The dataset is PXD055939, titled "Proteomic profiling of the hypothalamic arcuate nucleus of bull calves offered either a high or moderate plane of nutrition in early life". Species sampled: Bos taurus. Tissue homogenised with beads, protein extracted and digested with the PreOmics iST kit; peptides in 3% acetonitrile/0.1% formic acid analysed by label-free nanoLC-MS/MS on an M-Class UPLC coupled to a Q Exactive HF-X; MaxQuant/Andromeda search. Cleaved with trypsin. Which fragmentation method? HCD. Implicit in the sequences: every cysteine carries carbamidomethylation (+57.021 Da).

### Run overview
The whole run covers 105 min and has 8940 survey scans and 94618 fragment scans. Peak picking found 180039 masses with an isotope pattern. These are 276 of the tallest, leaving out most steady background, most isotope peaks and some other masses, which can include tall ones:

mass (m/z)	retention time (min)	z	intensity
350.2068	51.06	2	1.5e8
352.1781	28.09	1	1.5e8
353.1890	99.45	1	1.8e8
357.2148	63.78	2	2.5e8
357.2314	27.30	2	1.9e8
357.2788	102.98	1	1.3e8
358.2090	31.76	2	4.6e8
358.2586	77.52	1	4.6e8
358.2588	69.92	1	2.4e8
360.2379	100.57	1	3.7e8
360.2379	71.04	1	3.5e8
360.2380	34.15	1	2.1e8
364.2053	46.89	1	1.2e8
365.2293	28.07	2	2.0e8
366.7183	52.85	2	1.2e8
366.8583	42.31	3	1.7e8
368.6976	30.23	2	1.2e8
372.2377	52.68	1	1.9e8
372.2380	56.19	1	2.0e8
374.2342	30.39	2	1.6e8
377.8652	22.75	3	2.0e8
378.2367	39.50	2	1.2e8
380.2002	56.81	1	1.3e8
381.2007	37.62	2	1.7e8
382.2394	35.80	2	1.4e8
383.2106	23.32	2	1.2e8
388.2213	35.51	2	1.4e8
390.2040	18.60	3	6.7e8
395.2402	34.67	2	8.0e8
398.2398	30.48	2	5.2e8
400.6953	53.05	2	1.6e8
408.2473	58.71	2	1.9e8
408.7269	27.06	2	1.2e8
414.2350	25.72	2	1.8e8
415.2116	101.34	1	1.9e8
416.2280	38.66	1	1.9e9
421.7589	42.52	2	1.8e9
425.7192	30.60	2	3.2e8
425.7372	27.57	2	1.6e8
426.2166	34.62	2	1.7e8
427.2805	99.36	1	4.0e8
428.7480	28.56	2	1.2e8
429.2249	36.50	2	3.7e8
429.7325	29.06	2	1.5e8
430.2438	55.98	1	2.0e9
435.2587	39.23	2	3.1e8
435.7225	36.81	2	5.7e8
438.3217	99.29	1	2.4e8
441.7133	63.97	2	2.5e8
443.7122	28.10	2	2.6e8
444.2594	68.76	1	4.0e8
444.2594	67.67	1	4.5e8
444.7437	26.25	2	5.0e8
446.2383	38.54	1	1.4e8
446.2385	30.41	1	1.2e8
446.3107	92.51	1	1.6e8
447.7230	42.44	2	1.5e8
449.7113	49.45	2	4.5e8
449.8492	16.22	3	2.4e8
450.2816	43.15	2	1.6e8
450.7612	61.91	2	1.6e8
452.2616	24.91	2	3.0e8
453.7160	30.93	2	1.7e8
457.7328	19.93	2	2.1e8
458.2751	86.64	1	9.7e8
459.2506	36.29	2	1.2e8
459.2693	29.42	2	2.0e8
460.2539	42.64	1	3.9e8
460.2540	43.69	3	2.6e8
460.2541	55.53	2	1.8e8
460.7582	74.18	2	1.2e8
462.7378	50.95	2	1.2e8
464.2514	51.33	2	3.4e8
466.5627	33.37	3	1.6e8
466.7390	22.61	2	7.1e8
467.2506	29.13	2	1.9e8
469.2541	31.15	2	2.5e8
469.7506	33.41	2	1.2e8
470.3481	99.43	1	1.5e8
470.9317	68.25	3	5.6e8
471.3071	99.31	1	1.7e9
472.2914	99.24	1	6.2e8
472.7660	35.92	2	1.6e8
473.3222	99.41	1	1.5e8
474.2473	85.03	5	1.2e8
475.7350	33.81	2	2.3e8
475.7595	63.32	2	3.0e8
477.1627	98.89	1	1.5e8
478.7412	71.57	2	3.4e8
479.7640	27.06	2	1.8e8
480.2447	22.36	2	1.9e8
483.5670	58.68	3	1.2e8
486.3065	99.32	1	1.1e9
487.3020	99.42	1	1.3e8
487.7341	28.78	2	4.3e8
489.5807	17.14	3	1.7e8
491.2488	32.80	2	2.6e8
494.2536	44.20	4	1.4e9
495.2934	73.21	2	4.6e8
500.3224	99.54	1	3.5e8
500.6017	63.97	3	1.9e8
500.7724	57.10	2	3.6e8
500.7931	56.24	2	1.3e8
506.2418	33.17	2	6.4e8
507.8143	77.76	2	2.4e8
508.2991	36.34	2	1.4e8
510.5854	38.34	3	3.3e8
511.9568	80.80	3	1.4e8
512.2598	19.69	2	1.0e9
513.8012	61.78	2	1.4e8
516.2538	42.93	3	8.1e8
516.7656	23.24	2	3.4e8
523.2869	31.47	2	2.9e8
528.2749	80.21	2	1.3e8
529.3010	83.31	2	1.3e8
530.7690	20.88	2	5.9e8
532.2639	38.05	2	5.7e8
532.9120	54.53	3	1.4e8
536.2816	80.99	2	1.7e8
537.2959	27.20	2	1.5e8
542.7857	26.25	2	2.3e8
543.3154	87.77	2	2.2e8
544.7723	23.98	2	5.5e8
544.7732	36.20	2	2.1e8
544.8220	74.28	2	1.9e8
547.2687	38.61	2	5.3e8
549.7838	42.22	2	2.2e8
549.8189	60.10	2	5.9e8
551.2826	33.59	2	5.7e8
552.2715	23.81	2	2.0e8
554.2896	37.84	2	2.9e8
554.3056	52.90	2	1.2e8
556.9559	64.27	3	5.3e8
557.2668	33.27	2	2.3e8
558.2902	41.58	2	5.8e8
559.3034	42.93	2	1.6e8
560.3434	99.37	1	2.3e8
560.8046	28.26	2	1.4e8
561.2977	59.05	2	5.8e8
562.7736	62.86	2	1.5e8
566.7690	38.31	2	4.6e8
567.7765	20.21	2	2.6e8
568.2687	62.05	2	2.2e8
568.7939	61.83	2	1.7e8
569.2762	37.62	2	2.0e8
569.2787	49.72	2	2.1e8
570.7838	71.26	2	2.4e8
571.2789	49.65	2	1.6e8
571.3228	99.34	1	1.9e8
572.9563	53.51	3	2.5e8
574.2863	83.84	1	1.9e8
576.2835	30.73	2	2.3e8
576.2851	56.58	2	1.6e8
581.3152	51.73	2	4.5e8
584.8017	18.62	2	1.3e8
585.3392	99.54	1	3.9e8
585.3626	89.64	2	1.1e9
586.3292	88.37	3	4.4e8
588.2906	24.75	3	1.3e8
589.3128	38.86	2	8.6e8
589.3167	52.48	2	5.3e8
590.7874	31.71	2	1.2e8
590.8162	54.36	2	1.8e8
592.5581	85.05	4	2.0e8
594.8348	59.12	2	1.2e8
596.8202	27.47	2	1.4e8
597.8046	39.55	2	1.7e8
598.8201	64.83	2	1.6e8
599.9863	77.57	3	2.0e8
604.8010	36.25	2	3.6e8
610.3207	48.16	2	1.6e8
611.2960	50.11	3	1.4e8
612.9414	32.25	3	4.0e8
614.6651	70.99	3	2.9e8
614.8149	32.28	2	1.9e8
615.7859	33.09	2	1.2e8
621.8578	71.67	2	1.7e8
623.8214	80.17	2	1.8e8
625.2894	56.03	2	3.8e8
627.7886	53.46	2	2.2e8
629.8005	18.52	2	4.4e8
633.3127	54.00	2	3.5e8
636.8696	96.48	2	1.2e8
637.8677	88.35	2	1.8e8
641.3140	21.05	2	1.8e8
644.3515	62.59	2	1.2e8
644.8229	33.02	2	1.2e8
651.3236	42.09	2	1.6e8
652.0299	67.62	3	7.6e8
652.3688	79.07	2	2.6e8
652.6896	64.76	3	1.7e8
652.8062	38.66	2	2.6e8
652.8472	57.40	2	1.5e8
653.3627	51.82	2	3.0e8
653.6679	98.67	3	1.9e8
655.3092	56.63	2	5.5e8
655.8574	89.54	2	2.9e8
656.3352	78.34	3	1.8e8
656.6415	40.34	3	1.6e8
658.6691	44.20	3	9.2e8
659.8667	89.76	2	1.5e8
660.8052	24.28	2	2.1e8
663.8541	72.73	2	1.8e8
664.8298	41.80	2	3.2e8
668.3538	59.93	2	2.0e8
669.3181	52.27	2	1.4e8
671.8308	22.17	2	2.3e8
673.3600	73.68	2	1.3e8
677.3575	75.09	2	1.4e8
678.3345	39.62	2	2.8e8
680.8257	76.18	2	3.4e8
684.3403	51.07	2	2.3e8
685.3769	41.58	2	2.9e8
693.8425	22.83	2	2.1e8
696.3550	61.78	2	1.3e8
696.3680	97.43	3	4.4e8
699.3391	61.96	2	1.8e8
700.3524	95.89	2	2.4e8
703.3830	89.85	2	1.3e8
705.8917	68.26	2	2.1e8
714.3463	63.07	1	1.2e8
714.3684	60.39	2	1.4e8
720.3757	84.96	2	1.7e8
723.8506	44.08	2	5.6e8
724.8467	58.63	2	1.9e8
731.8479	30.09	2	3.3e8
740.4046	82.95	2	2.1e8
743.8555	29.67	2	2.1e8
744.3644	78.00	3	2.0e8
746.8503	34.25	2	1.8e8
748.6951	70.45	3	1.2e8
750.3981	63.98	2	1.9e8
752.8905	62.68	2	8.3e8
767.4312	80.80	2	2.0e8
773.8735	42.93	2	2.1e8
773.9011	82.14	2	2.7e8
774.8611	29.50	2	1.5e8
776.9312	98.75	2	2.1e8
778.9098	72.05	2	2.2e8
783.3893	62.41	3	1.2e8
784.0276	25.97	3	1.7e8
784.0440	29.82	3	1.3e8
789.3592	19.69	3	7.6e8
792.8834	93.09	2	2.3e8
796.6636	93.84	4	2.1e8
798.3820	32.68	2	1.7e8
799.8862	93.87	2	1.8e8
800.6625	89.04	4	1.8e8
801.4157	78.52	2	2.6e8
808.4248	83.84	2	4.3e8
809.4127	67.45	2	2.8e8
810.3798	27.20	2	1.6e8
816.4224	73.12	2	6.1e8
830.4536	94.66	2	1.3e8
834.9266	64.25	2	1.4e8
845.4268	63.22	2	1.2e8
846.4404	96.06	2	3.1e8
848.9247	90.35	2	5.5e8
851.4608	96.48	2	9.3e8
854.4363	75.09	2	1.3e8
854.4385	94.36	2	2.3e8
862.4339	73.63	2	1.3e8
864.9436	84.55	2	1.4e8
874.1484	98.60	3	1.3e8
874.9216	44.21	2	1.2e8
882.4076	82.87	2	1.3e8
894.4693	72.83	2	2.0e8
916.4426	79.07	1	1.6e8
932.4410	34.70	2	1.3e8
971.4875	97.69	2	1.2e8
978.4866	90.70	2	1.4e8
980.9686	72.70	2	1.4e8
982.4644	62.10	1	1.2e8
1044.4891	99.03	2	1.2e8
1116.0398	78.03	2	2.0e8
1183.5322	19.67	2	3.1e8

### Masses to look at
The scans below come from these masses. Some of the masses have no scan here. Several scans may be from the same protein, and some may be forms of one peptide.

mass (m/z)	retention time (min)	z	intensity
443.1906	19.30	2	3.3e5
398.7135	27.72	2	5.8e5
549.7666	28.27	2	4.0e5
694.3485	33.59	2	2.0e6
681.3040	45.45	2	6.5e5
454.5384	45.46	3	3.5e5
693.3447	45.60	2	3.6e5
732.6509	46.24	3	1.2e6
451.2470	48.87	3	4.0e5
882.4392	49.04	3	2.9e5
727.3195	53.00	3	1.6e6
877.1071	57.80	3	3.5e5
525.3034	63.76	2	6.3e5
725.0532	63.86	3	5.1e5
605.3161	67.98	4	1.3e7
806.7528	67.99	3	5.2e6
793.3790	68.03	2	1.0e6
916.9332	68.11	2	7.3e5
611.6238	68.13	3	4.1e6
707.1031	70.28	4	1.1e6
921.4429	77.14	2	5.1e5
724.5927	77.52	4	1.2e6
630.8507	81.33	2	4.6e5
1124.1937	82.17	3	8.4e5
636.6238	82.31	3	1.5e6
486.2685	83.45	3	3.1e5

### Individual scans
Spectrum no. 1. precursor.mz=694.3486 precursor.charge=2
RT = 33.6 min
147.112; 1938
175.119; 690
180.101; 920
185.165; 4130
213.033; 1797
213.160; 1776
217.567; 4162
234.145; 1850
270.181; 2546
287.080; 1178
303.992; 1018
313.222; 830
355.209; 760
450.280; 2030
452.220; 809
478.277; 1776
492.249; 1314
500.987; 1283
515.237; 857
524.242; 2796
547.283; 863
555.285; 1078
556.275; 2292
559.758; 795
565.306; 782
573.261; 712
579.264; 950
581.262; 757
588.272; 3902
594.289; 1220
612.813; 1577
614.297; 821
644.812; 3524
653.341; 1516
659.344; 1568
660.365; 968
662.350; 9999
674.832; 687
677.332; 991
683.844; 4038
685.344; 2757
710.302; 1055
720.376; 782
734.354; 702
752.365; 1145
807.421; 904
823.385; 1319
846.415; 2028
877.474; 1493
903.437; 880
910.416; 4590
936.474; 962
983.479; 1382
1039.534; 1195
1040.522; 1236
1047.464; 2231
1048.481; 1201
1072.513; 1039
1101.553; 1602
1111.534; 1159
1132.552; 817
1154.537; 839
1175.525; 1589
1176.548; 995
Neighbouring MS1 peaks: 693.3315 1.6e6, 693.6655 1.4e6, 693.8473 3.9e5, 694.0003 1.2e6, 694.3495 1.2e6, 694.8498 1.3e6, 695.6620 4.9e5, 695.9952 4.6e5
Proposed peptides:
1. VLGAHSLEEM[Oxidation]ASK 0.99
Source protein: 6-phosphogluconate dehydrogenase, decarboxylating (PGD, A0A3S5ZPM3)
Assignments: {"y1": 147.112, "a2": 185.165, "b2": 213.160, "y2": 234.145, "b3": 270.181, "a5": 450.280, "y4": 452.220, "b5": 478.277, "y9-18^2+": 515.237, "y9^2+": 524.242, "y11-64^2+": 556.275, "y10^2+": 559.758, "b6": 565.306, "y11-18^2+": 579.264, "y5": 581.262, "y11^2+": 588.272, "y12-64^2+": 612.813, "y12^2+": 644.812, "p-64^2+": 662.350, "p-18^2+": 685.344, "y6": 710.302, "b8": 807.421, "y7": 823.385, "y8-64": 846.415, "y8": 910.416, "b9": 936.474, "y9-64": 983.479, "y9": 1047.464, "y11-64": 1111.534, "b11": 1154.537, "y11": 1175.525}

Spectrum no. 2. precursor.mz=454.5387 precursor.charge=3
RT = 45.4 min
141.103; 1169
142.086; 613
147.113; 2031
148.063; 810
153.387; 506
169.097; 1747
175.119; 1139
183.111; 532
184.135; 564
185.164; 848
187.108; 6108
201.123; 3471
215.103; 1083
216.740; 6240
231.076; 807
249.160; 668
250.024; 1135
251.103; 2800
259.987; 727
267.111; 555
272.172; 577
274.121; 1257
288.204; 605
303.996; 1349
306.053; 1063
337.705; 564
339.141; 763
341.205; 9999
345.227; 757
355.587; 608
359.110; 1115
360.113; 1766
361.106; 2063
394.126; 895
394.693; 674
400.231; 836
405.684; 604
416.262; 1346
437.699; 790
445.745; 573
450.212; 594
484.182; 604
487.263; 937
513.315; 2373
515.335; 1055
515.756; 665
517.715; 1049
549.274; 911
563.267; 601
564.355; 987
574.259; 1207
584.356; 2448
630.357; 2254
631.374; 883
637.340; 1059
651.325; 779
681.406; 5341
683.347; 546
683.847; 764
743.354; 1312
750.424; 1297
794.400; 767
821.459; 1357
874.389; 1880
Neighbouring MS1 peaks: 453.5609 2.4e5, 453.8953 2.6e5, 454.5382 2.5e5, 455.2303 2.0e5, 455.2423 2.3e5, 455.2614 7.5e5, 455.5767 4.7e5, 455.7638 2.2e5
Proposed peptides:
1. DVLCMGHAEMAK 0.99
Source protein: 6-phosphogluconate dehydrogenase, decarboxylating (PGD, A0A3S5ZPM3)
Assignments: {"y1": 147.113, "a2": 187.108, "y2-17": 201.123, "b2": 215.103, "y8^2+": 437.699, "y9^2+": 517.715, "y5": 549.274, "y10^2+": 574.259, "y7": 743.354, "y8": 874.389}

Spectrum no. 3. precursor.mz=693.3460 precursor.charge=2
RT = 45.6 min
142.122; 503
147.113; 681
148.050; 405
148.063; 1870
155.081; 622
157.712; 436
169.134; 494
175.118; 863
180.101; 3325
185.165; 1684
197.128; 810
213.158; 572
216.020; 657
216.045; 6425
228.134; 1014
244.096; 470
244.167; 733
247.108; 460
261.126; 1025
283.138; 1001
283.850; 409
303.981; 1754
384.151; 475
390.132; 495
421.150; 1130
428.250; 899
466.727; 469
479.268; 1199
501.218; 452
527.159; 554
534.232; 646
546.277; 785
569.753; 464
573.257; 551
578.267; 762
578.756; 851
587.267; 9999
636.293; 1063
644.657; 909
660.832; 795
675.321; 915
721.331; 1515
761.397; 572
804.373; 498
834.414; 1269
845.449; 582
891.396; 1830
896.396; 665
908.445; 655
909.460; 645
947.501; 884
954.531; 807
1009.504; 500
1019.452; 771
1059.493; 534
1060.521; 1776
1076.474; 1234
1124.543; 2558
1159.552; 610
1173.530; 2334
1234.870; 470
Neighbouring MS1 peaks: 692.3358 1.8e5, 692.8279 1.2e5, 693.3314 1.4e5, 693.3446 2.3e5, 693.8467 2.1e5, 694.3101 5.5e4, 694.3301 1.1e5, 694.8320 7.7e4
Proposed peptides:
1. VLPGQSEEWNAR 0.99
Source protein: Synaptopodin-2 (SYNPO2, A0AAA9SG98)
Assignments: {"y1": 175.118, "a2": 185.165, "b2": 213.158, "int. PGQ": 283.138, "y8-18^2+": 501.218, "y4": 546.277, "y10-18^2+": 578.267, "y10-17^2+": 578.756, "y10^2+": 587.267, "y5": 675.321, "y6": 804.373, "y7": 891.396, "y8": 1019.452, "y9": 1076.474, "y10": 1173.530}

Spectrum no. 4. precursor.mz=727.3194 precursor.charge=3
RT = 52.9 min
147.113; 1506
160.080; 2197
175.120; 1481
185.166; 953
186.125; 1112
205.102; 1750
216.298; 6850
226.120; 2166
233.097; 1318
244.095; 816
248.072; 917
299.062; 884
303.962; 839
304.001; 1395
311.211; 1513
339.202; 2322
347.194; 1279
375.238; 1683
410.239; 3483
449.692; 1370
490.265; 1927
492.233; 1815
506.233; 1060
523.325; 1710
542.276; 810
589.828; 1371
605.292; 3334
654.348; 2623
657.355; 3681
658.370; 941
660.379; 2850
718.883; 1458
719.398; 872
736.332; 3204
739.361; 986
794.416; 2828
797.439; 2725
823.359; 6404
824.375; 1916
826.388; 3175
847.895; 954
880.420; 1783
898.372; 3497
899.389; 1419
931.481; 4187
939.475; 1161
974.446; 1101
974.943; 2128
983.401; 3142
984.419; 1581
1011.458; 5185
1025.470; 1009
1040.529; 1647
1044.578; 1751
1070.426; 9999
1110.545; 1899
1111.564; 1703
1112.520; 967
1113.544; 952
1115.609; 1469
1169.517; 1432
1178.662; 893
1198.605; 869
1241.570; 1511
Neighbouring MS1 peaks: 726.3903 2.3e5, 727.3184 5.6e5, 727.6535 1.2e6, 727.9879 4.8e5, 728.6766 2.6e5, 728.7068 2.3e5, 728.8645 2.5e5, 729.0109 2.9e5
Proposed peptides:
1. MTVDEHGQLVSCSMDDTVR 0.99
Source protein: WD repeat-containing protein 1 (WDR1, Q2KJH4)
Assignments: {"y1": 175.120, "a2": 205.102, "b2": 233.097, "y3": 375.238, "b8^2+": 449.692, "y4": 490.265, "b9^2+": 506.233, "y5": 605.292, "y6": 736.332, "y7": 823.359, "b8": 898.372, "y17^2+": 974.446, "y17^2+ isotope": 974.943, "y8": 983.401, "b9": 1011.458, "y9": 1070.426, "b10": 1110.545}
Probable co-eluting peptide: AGAGSATLSMAYAGAR, 2+, precursor 727.86. Ions: y7 739.361, y8 826.388, y9 939.475, y10 1040.529, y11 1111.564

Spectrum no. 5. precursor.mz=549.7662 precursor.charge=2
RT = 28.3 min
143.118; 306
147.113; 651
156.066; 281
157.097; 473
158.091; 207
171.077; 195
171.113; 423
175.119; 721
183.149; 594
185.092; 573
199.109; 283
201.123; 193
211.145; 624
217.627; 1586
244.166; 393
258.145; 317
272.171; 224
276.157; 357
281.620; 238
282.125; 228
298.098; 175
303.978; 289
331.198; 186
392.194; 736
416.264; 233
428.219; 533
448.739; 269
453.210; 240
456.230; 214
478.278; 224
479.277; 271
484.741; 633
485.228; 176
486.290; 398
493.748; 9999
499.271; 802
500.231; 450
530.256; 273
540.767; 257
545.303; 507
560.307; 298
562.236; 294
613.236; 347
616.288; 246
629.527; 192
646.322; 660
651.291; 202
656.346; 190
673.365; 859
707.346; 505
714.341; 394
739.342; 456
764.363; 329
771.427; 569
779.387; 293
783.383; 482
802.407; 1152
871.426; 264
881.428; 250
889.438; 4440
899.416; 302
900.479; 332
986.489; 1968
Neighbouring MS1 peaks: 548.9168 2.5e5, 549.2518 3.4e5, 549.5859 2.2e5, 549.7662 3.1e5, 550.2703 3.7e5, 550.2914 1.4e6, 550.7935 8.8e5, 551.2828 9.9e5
Proposed peptides:
1. DSIHCPLEK 0.90
Source protein: Vacuolar protein sorting-associated protein 41 homolog (VPS41, A0A3Q1LTK2)
Assignments: {"y1": 147.113, "y2-18": 258.145, "y2": 276.157, "y6^2+": 392.194, "y7^2+": 448.739, "b4": 453.210, "y4": 486.290, "p-18^2+": 540.767, "b5": 613.236, "y5": 646.322, "y6": 783.383}
Probable co-eluting peptide: IPSEQEQLR, 2+, precursor 550.29. Ions: y1 175.119, b2 211.145, y3 416.264, y4 545.303, y5 673.365, y6 802.407, y7 889.438, y8 986.489

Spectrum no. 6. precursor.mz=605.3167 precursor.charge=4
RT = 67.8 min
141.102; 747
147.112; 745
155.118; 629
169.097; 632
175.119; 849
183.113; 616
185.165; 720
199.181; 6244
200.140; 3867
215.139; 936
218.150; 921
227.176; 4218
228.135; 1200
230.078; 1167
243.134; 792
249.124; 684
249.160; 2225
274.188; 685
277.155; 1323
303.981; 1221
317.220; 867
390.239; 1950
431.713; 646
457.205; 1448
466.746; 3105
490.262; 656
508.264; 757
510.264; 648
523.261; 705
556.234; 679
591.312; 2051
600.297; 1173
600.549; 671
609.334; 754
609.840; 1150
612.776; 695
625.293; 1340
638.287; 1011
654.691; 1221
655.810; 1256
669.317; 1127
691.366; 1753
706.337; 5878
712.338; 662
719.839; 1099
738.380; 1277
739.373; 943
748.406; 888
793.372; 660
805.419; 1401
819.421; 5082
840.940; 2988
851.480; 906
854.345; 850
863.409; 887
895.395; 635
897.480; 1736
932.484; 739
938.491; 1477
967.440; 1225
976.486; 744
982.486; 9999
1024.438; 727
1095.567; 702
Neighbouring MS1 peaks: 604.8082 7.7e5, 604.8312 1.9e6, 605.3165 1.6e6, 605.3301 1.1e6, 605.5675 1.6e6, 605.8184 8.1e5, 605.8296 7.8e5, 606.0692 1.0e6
Proposed peptides:
1. NIDNPAIADIYTEHAHQVVVAK 0.90
Source protein: WD repeat-containing protein 1 (WDR1, Q2KJH4)
Assignments: {"y1": 147.112, "a2": 200.140, "y2": 218.150, "b2": 228.135, "y3": 317.220, "b4": 457.205, "y11^2+": 609.840, "b6": 625.293, "y18^3+": 654.691, "y12^2+": 691.366, "b7": 738.380, "y14^2+": 805.419, "y15^2+": 840.940, "y16^2+": 897.480}

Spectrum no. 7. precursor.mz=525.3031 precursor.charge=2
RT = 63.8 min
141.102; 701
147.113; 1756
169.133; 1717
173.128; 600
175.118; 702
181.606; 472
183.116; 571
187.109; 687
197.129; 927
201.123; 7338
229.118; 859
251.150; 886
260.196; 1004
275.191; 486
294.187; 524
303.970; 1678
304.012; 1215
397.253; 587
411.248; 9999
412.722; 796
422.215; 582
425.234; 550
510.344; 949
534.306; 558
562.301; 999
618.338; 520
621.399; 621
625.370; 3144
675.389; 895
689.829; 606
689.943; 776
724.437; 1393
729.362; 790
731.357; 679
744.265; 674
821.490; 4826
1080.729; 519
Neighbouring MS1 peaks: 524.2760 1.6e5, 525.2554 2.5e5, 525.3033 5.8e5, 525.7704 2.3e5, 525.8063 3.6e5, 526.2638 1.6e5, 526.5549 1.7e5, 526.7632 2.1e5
Proposed peptides:
1. DIPVDLHLK 0.99
Source protein: Bardet-Biedl syndrome 2 protein homolog (BBS2, Q32L13)
Assignments: {"y1": 147.113, "int. PV-28": 169.133, "int. PV": 197.129, "a2": 201.123, "b2": 229.118, "int. LH": 251.150, "y2": 260.196, "y3": 397.253, "y7^2+": 411.248, "b4": 425.234, "y4": 510.344, "int. PVDLH": 562.301, "y5": 625.370, "y6": 724.437, "y7": 821.490}

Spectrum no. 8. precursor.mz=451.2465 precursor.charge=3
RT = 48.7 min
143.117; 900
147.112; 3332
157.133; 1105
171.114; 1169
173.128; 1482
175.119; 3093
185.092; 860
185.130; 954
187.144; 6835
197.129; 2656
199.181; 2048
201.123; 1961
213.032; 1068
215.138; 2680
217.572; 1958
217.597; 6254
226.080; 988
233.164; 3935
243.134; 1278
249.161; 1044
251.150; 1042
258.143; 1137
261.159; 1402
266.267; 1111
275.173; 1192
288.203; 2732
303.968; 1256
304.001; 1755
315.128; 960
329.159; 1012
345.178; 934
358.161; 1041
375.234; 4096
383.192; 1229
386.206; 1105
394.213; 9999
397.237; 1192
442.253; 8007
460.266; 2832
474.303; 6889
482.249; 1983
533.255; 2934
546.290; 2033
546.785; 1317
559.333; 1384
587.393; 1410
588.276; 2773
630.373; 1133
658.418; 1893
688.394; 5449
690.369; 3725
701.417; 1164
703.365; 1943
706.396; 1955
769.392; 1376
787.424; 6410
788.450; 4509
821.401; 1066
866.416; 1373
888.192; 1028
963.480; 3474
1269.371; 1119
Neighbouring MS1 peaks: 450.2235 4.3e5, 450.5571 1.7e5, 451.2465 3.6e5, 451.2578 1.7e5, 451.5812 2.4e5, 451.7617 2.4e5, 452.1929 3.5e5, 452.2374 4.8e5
Proposed peptides:
1. FLKPYGLEEQK 0.99
Source protein: Sodium/potassium-transporting ATPase subunit beta-3 (ATP1B3, Q3T0C6)
Assignments: {"y1": 147.112, "a2": 233.164, "y2-17": 258.143, "b2": 261.159, "y2": 275.173, "y3-18": 386.206, "y8^2+": 482.249, "y4": 533.255, "y9^2+": 546.290, "b6-18": 688.394, "y6": 703.365, "b6": 706.396, "y7": 866.416, "y8": 963.480}

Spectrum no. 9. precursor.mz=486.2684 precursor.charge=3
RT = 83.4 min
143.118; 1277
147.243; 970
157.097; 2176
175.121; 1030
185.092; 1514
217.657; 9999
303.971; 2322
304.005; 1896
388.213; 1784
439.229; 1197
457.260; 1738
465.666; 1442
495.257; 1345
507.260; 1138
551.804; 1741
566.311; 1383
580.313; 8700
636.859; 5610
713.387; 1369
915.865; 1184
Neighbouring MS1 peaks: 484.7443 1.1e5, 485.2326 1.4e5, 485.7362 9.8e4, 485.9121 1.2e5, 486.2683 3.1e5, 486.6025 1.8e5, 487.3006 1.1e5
Proposed peptides:
1. SPLGLVDEAFRPR 0.99
Source protein: Synaptopodin-2 (SYNPO2, A0AAA9SG98)
Assignments: {"a2": 157.097, "y1": 175.121, "b2": 185.092, "y6^2+": 388.213, "y12^3+": 457.260, "y8^2+": 495.257, "y9^2+": 551.804, "y10^2+": 580.313, "y11^2+": 636.859}

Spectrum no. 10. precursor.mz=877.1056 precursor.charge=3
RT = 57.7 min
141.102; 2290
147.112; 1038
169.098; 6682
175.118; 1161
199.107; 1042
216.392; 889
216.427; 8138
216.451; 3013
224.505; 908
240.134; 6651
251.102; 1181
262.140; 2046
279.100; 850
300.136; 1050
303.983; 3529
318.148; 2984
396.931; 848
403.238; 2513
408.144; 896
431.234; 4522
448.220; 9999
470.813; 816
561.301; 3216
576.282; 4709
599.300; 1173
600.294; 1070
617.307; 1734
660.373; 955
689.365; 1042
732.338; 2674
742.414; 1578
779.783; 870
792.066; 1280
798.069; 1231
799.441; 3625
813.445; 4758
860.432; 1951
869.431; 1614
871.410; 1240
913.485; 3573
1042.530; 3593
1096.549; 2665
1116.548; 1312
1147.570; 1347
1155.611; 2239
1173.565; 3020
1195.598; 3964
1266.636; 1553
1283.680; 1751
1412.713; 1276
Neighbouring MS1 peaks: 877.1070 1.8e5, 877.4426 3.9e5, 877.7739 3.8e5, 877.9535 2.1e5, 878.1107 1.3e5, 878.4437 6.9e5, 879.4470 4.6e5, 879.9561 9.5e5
Proposed peptides:
1. PAAPTPTVNTAHAGAVGPSNELPGMSGK 0.90
Source protein: Synaptopodin-2 (SYNPO2, A0AAA9SG98)
Assignments: {"a2": 141.102, "y1": 147.112, "b2": 169.098, "b3": 240.134, "y6": 576.282, "y7": 689.365, "y23^2+": 1096.549, "y11": 1116.548, "y12": 1173.565, "y25^2+": 1195.598, "y27^2+": 1266.636}

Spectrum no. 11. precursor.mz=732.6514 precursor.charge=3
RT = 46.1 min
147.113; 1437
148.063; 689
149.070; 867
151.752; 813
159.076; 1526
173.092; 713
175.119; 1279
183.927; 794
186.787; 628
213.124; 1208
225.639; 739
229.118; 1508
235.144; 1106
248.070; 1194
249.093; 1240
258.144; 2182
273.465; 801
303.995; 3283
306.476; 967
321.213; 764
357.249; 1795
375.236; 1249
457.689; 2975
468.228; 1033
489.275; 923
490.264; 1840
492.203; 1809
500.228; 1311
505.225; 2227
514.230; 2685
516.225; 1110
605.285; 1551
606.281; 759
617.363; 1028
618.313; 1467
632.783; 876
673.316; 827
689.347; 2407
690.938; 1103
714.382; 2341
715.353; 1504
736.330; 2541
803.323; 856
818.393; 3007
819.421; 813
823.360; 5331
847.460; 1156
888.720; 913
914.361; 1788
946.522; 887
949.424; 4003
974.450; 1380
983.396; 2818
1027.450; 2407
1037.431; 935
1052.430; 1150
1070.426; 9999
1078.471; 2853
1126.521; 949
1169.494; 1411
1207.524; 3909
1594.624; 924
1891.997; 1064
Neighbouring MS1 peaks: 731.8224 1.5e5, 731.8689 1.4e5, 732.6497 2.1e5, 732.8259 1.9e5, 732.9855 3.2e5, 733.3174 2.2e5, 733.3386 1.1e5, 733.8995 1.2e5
Compared with scan 4, this peptide measures about 16.00 Da heavier. Shared peaks include that scan's y1, y3, y4, y5, y6, y7, y8 and y9. Moved by the same mass, divided by the ion's charge: scan 4's b2 to 249.093, b8 to 914.361, b8^2+ to 457.689, b9 to 1027.450, b9^2+ to 514.230.
Proposed peptides:
1. M[Oxidation]TVDEHGQLVSCSMDDTVR 0.99
Source protein: WD repeat-containing protein 1 (WDR1, Q2KJH4)
Assignments: {"y1": 175.119, "int. SC": 248.070, "b2": 249.093, "y3": 375.236, "b8^2+": 457.689, "y4": 490.264, "y8^2+": 492.203, "b9-18^2+": 505.225, "b9^2+": 514.230, "y5": 605.285, "y11-18^2+": 632.783, "y6": 736.330, "y7": 823.360, "b8": 914.361, "y8": 983.396, "b9": 1027.450, "y9-18": 1052.430, "y9": 1070.426, "b10": 1126.521, "y10": 1169.494}
Probable co-eluting peptide: SAVEEMEAEEAAAK, 2+, precursor 732.83. Ions: y1 147.113, b2 159.076, b3 258.144, y6 618.313, y7 689.347, y8 818.393, y9 949.424, y10 1078.471, y11 1207.524

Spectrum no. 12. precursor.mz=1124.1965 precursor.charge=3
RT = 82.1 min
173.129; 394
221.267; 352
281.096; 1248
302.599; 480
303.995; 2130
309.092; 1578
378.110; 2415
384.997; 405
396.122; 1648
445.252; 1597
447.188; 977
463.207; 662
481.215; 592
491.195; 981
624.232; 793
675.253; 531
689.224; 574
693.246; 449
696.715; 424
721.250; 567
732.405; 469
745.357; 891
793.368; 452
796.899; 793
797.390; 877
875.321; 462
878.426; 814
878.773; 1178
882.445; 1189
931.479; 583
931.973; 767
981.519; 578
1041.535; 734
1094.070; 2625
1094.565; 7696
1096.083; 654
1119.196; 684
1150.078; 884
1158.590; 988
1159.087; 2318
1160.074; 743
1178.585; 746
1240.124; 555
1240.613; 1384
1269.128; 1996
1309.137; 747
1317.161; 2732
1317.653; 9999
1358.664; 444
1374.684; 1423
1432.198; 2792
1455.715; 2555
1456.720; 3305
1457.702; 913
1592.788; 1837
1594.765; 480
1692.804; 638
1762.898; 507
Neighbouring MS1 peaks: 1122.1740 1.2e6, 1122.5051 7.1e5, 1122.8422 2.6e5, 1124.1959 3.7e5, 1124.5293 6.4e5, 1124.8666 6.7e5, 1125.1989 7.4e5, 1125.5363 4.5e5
Proposed peptides:
1. CFSIDN[Deamidated]PGYEPEVVAVHPGGETVAVGGADGNVR 0.30
Source protein: WD repeat-containing protein 1 (WDR1, Q2KJH4), if the peptide is right
Assignments: {"y4": 445.252, "int. PGYE": 447.188, "b6-17": 721.250, "y8": 745.357, "y17^2+": 796.899, "b8-17": 875.321, "y20^2+": 931.479, "y20^2+ isotope": 931.973, "y23^2+": 1094.070, "y24-17^2+": 1150.078, "y24^2+": 1158.590, "y24^2+ isotope": 1159.087, "y25^2+": 1240.124, "y27^2+": 1317.161, "y15": 1358.664, "y28^2+": 1374.684, "y29^2+": 1432.198, "y16": 1455.715, "y16 isotope": 1456.720, "y17": 1592.788, "y19": 1762.898}

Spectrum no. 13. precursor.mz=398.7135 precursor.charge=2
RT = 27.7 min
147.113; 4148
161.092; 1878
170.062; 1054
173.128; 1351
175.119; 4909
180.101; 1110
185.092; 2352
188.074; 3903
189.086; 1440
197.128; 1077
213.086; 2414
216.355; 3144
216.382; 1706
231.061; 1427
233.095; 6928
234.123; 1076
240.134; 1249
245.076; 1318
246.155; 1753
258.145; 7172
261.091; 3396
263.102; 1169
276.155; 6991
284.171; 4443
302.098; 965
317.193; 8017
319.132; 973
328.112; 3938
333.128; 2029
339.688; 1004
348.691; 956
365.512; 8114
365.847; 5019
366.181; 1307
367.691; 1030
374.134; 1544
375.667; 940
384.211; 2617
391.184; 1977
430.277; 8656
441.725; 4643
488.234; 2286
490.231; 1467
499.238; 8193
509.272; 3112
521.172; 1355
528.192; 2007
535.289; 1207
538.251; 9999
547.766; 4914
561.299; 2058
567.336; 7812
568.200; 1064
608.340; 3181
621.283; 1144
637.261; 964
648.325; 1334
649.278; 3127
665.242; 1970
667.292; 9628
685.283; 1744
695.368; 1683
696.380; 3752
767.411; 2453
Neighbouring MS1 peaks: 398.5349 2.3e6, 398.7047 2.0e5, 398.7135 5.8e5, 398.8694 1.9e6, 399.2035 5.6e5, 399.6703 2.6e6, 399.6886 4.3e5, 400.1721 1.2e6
Proposed peptides:
1. TSVGSFAK 0.70
Source protein: Synaptopodin-2 (SYNPO2, A0AAA9SG98), if the peptide is right
Assignments: {"y1": 147.113, "a2": 161.092, "b2": 189.086, "y5": 509.272, "y6": 608.340, "y7": 695.368}
Probable co-eluting peptide: VPDDAEHLAAR, 3+, precursor 398.54. Ions: y1 175.119, b2 197.128, y2 246.155, y3 317.193, y4 430.277, y5 567.336, y6 696.380, y7 767.411

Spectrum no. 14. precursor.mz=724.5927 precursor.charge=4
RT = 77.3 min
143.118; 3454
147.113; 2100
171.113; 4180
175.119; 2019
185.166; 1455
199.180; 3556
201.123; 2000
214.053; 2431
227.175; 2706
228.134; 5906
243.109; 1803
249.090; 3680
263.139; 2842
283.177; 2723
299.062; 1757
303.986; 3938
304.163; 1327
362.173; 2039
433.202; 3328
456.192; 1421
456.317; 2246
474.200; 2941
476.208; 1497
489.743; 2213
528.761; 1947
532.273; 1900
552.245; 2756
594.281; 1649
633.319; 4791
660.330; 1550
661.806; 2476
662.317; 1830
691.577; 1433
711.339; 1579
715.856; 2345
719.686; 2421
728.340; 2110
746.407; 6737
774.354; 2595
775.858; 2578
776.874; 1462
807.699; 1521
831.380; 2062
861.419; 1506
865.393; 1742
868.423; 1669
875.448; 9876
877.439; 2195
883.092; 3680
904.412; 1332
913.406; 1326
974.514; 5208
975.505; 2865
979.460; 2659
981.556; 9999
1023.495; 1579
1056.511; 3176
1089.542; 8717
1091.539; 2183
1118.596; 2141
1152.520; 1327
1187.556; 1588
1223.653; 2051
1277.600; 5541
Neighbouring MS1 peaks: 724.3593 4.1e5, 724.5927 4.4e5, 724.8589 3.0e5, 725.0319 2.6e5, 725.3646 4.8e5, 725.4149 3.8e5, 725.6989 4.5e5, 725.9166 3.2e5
Proposed peptides: no peptide assigned
Seems to contain ions of: VAGMDVELTVEER, 2+, precursor 724.36. Ions: b2 171.113, y1 175.119, b3 228.134, y2 304.163, y3 433.202, b5 474.200, y4 532.273, y5 633.319, y6 746.407, y7 875.448, y8 974.514, y9 1089.542, y11 1277.600

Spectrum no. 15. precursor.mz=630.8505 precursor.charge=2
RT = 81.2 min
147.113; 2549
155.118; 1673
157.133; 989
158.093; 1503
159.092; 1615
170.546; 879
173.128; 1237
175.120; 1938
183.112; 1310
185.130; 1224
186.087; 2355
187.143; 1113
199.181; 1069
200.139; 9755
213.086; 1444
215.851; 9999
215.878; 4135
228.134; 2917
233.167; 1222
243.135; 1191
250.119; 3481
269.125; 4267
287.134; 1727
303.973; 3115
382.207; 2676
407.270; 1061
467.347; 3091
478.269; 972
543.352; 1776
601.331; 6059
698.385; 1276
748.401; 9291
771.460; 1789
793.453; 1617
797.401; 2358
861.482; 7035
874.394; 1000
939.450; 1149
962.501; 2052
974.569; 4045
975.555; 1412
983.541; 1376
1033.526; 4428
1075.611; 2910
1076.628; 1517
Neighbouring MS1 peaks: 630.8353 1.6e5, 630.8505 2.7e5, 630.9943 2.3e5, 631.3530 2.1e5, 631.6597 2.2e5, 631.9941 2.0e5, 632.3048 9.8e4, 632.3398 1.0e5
Proposed peptides:
1. NATLLFPESIR 0.99
Source protein: TBC1 domain family member 9B (TBC1D9B, A7MBG5)
Assignments: {"a2": 158.093, "y1": 175.120, "b2": 186.087, "b3-18": 269.125, "b3": 287.134, "b4-18": 382.207, "y5": 601.331, "y6": 748.401, "y7": 861.482, "y8": 974.569, "y9": 1075.611}

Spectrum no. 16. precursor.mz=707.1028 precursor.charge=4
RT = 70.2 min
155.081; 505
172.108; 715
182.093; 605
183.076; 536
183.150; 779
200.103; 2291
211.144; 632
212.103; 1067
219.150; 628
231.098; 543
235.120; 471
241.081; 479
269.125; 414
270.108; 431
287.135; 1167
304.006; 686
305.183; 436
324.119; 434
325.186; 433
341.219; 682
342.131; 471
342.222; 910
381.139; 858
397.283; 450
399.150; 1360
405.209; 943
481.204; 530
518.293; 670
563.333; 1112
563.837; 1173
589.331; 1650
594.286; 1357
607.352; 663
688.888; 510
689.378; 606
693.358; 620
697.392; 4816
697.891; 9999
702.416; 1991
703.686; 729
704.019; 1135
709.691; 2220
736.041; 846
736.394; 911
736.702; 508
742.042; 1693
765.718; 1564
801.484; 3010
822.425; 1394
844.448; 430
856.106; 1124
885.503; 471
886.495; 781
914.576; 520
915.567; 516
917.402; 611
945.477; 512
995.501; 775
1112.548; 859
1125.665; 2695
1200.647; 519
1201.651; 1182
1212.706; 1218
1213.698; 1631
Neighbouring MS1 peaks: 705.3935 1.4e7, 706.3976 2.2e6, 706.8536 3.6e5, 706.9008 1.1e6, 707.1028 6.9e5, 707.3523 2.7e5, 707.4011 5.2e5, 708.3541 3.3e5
Proposed peptides:
1. EETGLAPHTSDSESGRLPEEIILSEK selected as M+1 0.60
Source protein: Synaptopodin-2 (SYNPO2, A0AAA9SG98), if the peptide is right
Assignments: {"a2": 231.098, "b2-18": 241.081, "b3-18": 342.131, "b4-18": 399.150, "y19^3+": 709.691, "y20^3+": 742.042, "y21^3+": 765.718, "y23^3+": 822.425, "y24^3+": 856.106, "y18^2+": 995.501, "y20^2+": 1112.548}

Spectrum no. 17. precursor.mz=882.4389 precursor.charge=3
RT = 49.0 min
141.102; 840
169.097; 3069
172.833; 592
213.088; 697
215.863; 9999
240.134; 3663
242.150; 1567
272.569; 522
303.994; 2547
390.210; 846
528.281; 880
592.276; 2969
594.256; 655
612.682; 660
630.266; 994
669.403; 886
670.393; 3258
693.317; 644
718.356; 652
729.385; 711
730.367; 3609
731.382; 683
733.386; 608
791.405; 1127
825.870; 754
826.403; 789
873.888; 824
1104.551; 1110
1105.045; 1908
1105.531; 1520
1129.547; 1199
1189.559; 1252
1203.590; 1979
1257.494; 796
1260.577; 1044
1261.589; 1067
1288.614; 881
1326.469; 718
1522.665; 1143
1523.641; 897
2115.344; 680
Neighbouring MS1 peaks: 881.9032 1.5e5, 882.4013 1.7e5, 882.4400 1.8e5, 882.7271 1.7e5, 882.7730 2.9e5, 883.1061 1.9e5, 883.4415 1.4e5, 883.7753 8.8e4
Proposed peptides:
1. PAAPTPTVNTAHAGAVGPSNELP[Oxidation]GMSGK 0.40
2. PAAPTPTVNTAHAGAVGPSNELPGM[Oxidation]SGK 0.20
Source protein: Synaptopodin-2 (SYNPO2, A0AAA9SG98), if the peptide is right
Assignments for the first candidate: {"a2": 141.102, "b2": 169.097, "b3": 240.134, "y6": 592.276, "y26^3+": 826.403, "y12": 1189.559, "y25^2+": 1203.590, "y13": 1288.614}

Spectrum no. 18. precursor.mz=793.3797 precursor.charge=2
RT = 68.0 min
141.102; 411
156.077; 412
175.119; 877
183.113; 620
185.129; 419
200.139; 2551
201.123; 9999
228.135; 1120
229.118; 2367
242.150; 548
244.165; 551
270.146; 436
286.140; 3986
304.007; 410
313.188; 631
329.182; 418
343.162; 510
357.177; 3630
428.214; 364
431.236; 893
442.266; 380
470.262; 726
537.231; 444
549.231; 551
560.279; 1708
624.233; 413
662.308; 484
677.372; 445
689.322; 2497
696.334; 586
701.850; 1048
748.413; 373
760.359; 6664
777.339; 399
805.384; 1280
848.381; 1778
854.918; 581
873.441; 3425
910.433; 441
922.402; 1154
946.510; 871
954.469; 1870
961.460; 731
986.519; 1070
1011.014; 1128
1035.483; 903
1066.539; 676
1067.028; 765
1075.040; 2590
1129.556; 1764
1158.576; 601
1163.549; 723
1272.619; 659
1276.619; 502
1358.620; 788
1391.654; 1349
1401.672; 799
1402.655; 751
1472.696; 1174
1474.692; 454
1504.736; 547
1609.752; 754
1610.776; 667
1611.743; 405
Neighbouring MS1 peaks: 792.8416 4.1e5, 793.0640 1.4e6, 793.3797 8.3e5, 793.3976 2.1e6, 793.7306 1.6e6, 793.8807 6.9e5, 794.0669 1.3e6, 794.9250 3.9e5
Proposed peptides:
1. NIDNPAIADIYTEH 0.90
Source protein: WD repeat-containing protein 1 (WDR1, Q2KJH4)
Assignments: {"y1": 156.077, "a2": 200.139, "b2": 228.135, "b3": 343.162, "b5-17": 537.231, "y4": 549.231, "y5": 662.308, "y6": 777.339, "y7": 848.381, "y8": 961.460, "y10": 1129.556, "y12": 1358.620}

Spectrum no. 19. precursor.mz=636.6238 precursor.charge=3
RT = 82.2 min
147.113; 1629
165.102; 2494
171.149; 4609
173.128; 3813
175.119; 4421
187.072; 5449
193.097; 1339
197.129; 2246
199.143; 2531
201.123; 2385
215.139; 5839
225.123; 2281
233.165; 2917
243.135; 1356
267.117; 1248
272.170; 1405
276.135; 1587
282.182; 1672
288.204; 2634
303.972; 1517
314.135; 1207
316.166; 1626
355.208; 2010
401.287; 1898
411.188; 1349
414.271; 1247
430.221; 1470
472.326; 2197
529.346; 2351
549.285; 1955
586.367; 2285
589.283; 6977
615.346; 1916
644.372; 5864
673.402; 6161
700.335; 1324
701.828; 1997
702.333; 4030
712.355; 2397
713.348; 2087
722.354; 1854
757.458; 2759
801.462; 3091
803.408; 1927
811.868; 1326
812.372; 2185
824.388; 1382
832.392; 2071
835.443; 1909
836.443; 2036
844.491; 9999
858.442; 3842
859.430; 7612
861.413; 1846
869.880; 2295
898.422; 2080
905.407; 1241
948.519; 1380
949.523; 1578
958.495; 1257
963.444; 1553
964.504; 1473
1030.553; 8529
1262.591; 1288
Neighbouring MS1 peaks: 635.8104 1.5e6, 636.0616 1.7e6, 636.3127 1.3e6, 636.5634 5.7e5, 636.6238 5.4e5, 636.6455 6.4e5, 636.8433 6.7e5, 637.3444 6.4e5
Proposed peptides:
1. VADGYSENNVFYGHHAK 0.90
Source protein: WD repeat-containing protein 1 (WDR1, Q2KJH4)
Assignments: {"y1": 147.113, "y2-17": 201.123, "y3": 355.208, "y7^2+": 430.221, "y5": 549.285, "y12^2+": 701.828, "y6": 712.355, "y14^2+": 811.868, "y14^2+ isotope": 812.372, "y7": 859.430, "y8": 958.495}

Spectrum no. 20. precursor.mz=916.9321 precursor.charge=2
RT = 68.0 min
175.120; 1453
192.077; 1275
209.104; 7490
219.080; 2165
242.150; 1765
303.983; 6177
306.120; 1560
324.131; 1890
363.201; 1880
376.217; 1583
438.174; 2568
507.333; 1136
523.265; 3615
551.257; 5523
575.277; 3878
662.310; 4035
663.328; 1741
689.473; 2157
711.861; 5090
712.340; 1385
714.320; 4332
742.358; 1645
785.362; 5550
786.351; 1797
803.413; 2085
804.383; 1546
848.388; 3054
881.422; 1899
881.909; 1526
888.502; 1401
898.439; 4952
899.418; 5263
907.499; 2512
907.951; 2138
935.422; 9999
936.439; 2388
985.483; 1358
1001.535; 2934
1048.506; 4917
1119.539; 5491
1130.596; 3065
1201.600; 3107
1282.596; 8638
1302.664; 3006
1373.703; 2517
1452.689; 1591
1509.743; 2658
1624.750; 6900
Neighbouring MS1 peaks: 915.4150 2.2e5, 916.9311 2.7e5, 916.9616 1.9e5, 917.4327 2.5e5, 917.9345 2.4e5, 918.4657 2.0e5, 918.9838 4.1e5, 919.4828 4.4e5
Proposed peptides:
1. AHDGGIYAISWSPDSTR 0.99
Source protein: a variant or close relative of WD repeat-containing protein 1 (WDR1, Q2KJH4)
Assignments: {"y1": 175.120, "b2": 209.104, "b3-18": 306.120, "b3": 324.131, "y3": 363.201, "b5": 438.174, "a6": 523.265, "b6": 551.257, "y5": 575.277, "y6": 662.310, "b7": 714.320, "b8": 785.362, "y15-17^2+": 804.383, "y7": 848.388, "y16^2+": 881.422, "b9": 898.439, "y8": 935.422, "b10": 985.483, "y9": 1048.506, "y10": 1119.539, "y11": 1282.596, "y13": 1452.689, "y14": 1509.743, "y15": 1624.750}

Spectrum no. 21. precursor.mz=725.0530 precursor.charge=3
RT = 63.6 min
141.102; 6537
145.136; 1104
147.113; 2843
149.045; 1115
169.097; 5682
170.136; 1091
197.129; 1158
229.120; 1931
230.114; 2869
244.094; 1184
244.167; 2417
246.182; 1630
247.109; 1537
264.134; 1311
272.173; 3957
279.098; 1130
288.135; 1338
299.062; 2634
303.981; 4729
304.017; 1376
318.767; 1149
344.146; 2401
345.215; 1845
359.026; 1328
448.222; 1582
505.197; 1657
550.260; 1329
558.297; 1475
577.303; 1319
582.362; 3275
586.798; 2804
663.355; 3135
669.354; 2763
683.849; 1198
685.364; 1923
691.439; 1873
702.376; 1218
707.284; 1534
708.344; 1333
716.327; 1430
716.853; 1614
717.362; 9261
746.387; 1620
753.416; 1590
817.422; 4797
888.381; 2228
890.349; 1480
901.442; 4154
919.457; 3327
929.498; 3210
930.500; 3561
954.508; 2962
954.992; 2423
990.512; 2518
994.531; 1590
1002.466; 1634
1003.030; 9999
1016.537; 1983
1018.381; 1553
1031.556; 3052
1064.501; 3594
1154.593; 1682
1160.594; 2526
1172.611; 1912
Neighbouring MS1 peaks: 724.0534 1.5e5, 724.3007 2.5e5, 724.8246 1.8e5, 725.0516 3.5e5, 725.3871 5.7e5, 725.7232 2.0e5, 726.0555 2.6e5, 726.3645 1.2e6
Proposed peptides:
1. APPPVAYNPIHSPSYPPAAVK 0.90
Source protein: Synaptopodin-2 (SYNPO2, A0AAA9SG98)
Assignments: {"a2": 141.102, "y1": 147.113, "b2": 169.097, "y2": 246.182, "int. VAYN": 448.222, "y11^2+": 577.303, "y6": 582.362, "y9": 929.498, "y9 isotope": 930.500, "y18^2+": 954.508, "y19^2+": 1003.030, "y10": 1016.537}

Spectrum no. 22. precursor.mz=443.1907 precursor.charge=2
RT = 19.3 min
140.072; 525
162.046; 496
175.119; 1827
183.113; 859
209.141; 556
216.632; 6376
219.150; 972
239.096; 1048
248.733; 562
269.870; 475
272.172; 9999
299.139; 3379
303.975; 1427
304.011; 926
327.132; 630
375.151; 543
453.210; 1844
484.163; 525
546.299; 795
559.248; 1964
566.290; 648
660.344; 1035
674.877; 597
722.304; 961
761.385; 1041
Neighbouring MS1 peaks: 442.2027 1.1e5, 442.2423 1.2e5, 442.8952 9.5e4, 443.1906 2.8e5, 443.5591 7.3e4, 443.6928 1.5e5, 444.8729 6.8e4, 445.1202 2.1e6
Proposed peptides:
1. YYGDDPR 0.95
Source protein: Laminin subunit alpha-2 (LAMA2, F1MMT2)
Assignments: {"y1": 175.119, "y2": 272.172, "a2": 299.139, "b2": 327.132, "y5": 559.248, "y6": 722.304}

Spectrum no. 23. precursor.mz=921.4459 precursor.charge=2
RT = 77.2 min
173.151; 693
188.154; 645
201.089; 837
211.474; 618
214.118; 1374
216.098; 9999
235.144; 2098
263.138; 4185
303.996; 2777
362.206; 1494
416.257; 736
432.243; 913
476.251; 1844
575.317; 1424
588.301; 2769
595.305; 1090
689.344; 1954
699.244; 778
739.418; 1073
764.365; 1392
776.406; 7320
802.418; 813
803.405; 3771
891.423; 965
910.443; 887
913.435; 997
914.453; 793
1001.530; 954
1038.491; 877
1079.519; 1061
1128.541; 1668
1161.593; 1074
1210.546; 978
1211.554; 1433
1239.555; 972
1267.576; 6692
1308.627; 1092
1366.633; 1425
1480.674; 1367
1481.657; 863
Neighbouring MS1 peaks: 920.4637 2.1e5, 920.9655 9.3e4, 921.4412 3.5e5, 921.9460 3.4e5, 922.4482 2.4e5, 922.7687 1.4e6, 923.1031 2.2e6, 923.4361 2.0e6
Proposed peptides:
1. VYVNVGGDFDPATGQFR 0.99
Source protein: Complement C1q tumor necrosis factor-related protein 4 (C1QTNF4, A0AAA9STR5)
Assignments: {"int. VN": 214.118, "a2": 235.144, "b2": 263.138, "b3": 362.206, "b4": 476.251, "b5": 575.317, "y7": 776.406, "y8": 891.423, "y9": 1038.491, "y11": 1210.546, "y11 isotope": 1211.554, "y12": 1267.576, "y13": 1366.633, "y14": 1480.674}
Probable co-eluting peptide: LTDFGFCAQITPEQSK, 2+, precursor 921.44. Ions: y5 588.301, y6 689.344, y9 1001.530, y11 1308.627

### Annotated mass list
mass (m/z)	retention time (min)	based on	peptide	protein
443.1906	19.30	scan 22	YYGDDPR	LAMA2
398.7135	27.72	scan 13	TSVGSFAK (uncertain)	SYNPO2, if the peptide is right
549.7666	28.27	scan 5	DSIHCPLEK	VPS41
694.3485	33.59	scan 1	VLGAHSLEEM[Oxidation]ASK	PGD
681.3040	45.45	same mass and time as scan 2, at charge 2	DVLCMGHAEMAK	PGD
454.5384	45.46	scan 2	DVLCMGHAEMAK	PGD
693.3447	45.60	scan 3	VLPGQSEEWNAR	SYNPO2
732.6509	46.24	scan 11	M[Oxidation]TVDEHGQLVSCSMDDTVR	WDR1
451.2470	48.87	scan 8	FLKPYGLEEQK	ATP1B3
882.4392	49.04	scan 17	PAAPTPTVNTAHAGAVGPSNELP[Oxidation]GMSGK (only a guess)	SYNPO2, if the peptide is right
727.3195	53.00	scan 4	MTVDEHGQLVSCSMDDTVR	WDR1
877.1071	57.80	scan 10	PAAPTPTVNTAHAGAVGPSNELPGMSGK	SYNPO2
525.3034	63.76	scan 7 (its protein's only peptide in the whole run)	DIPVDLHLK	BBS2 (rests on one peptide)
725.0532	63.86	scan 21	APPPVAYNPIHSPSYPPAAVK	SYNPO2
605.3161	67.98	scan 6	NIDNPAIADIYTEHAHQVVVAK	WDR1
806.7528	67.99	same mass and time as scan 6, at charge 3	NIDNPAIADIYTEHAHQVVVAK	WDR1
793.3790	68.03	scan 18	NIDNPAIADIYTEH	WDR1
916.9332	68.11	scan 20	AHDGGIYAISWSPDSTR	a variant or close relative of WDR1
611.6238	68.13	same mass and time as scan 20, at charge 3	AHDGGIYAISWSPDSTR	a variant or close relative of WDR1
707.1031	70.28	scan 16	EETGLAPHTSDSESGRLPEEIILSEK selected as M+1 (uncertain)	SYNPO2, if the peptide is right
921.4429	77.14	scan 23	VYVNVGGDFDPATGQFR	C1QTNF4
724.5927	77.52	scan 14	unknown	-
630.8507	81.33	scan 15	NATLLFPESIR	TBC1D9B
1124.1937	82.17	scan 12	CFSIDN[Deamidated]PGYEPEVVAVHPGGETVAVGGADGNVR (only a guess)	WDR1, if the peptide is right
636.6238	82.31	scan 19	VADGYSENNVFYGHHAK	WDR1
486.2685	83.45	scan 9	SPLGLVDEAFRPR	SYNPO2

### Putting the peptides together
- Scans 1 and 2: 2 peptides of 6-phosphogluconate dehydrogenase, decarboxylating (PGD, A0A3S5ZPM3). These scans cover residues 128-140 and 283-294 of its 559 residues.
- Scans 3, 9, 10 and 21: 4 peptides of Synaptopodin-2 (SYNPO2, A0AAA9SG98). These scans cover residues 841-868, 916-936, 1136-1148 and 1166-1177 of its 1260 residues. Scans 13, 16 and 17 may belong here too.
- Scans 4, 6, 11, 18, 19 and 20: 5 peptides of WD repeat-containing protein 1 (WDR1, Q2KJH4) or of its close relatives. Scan 12 may belong here too.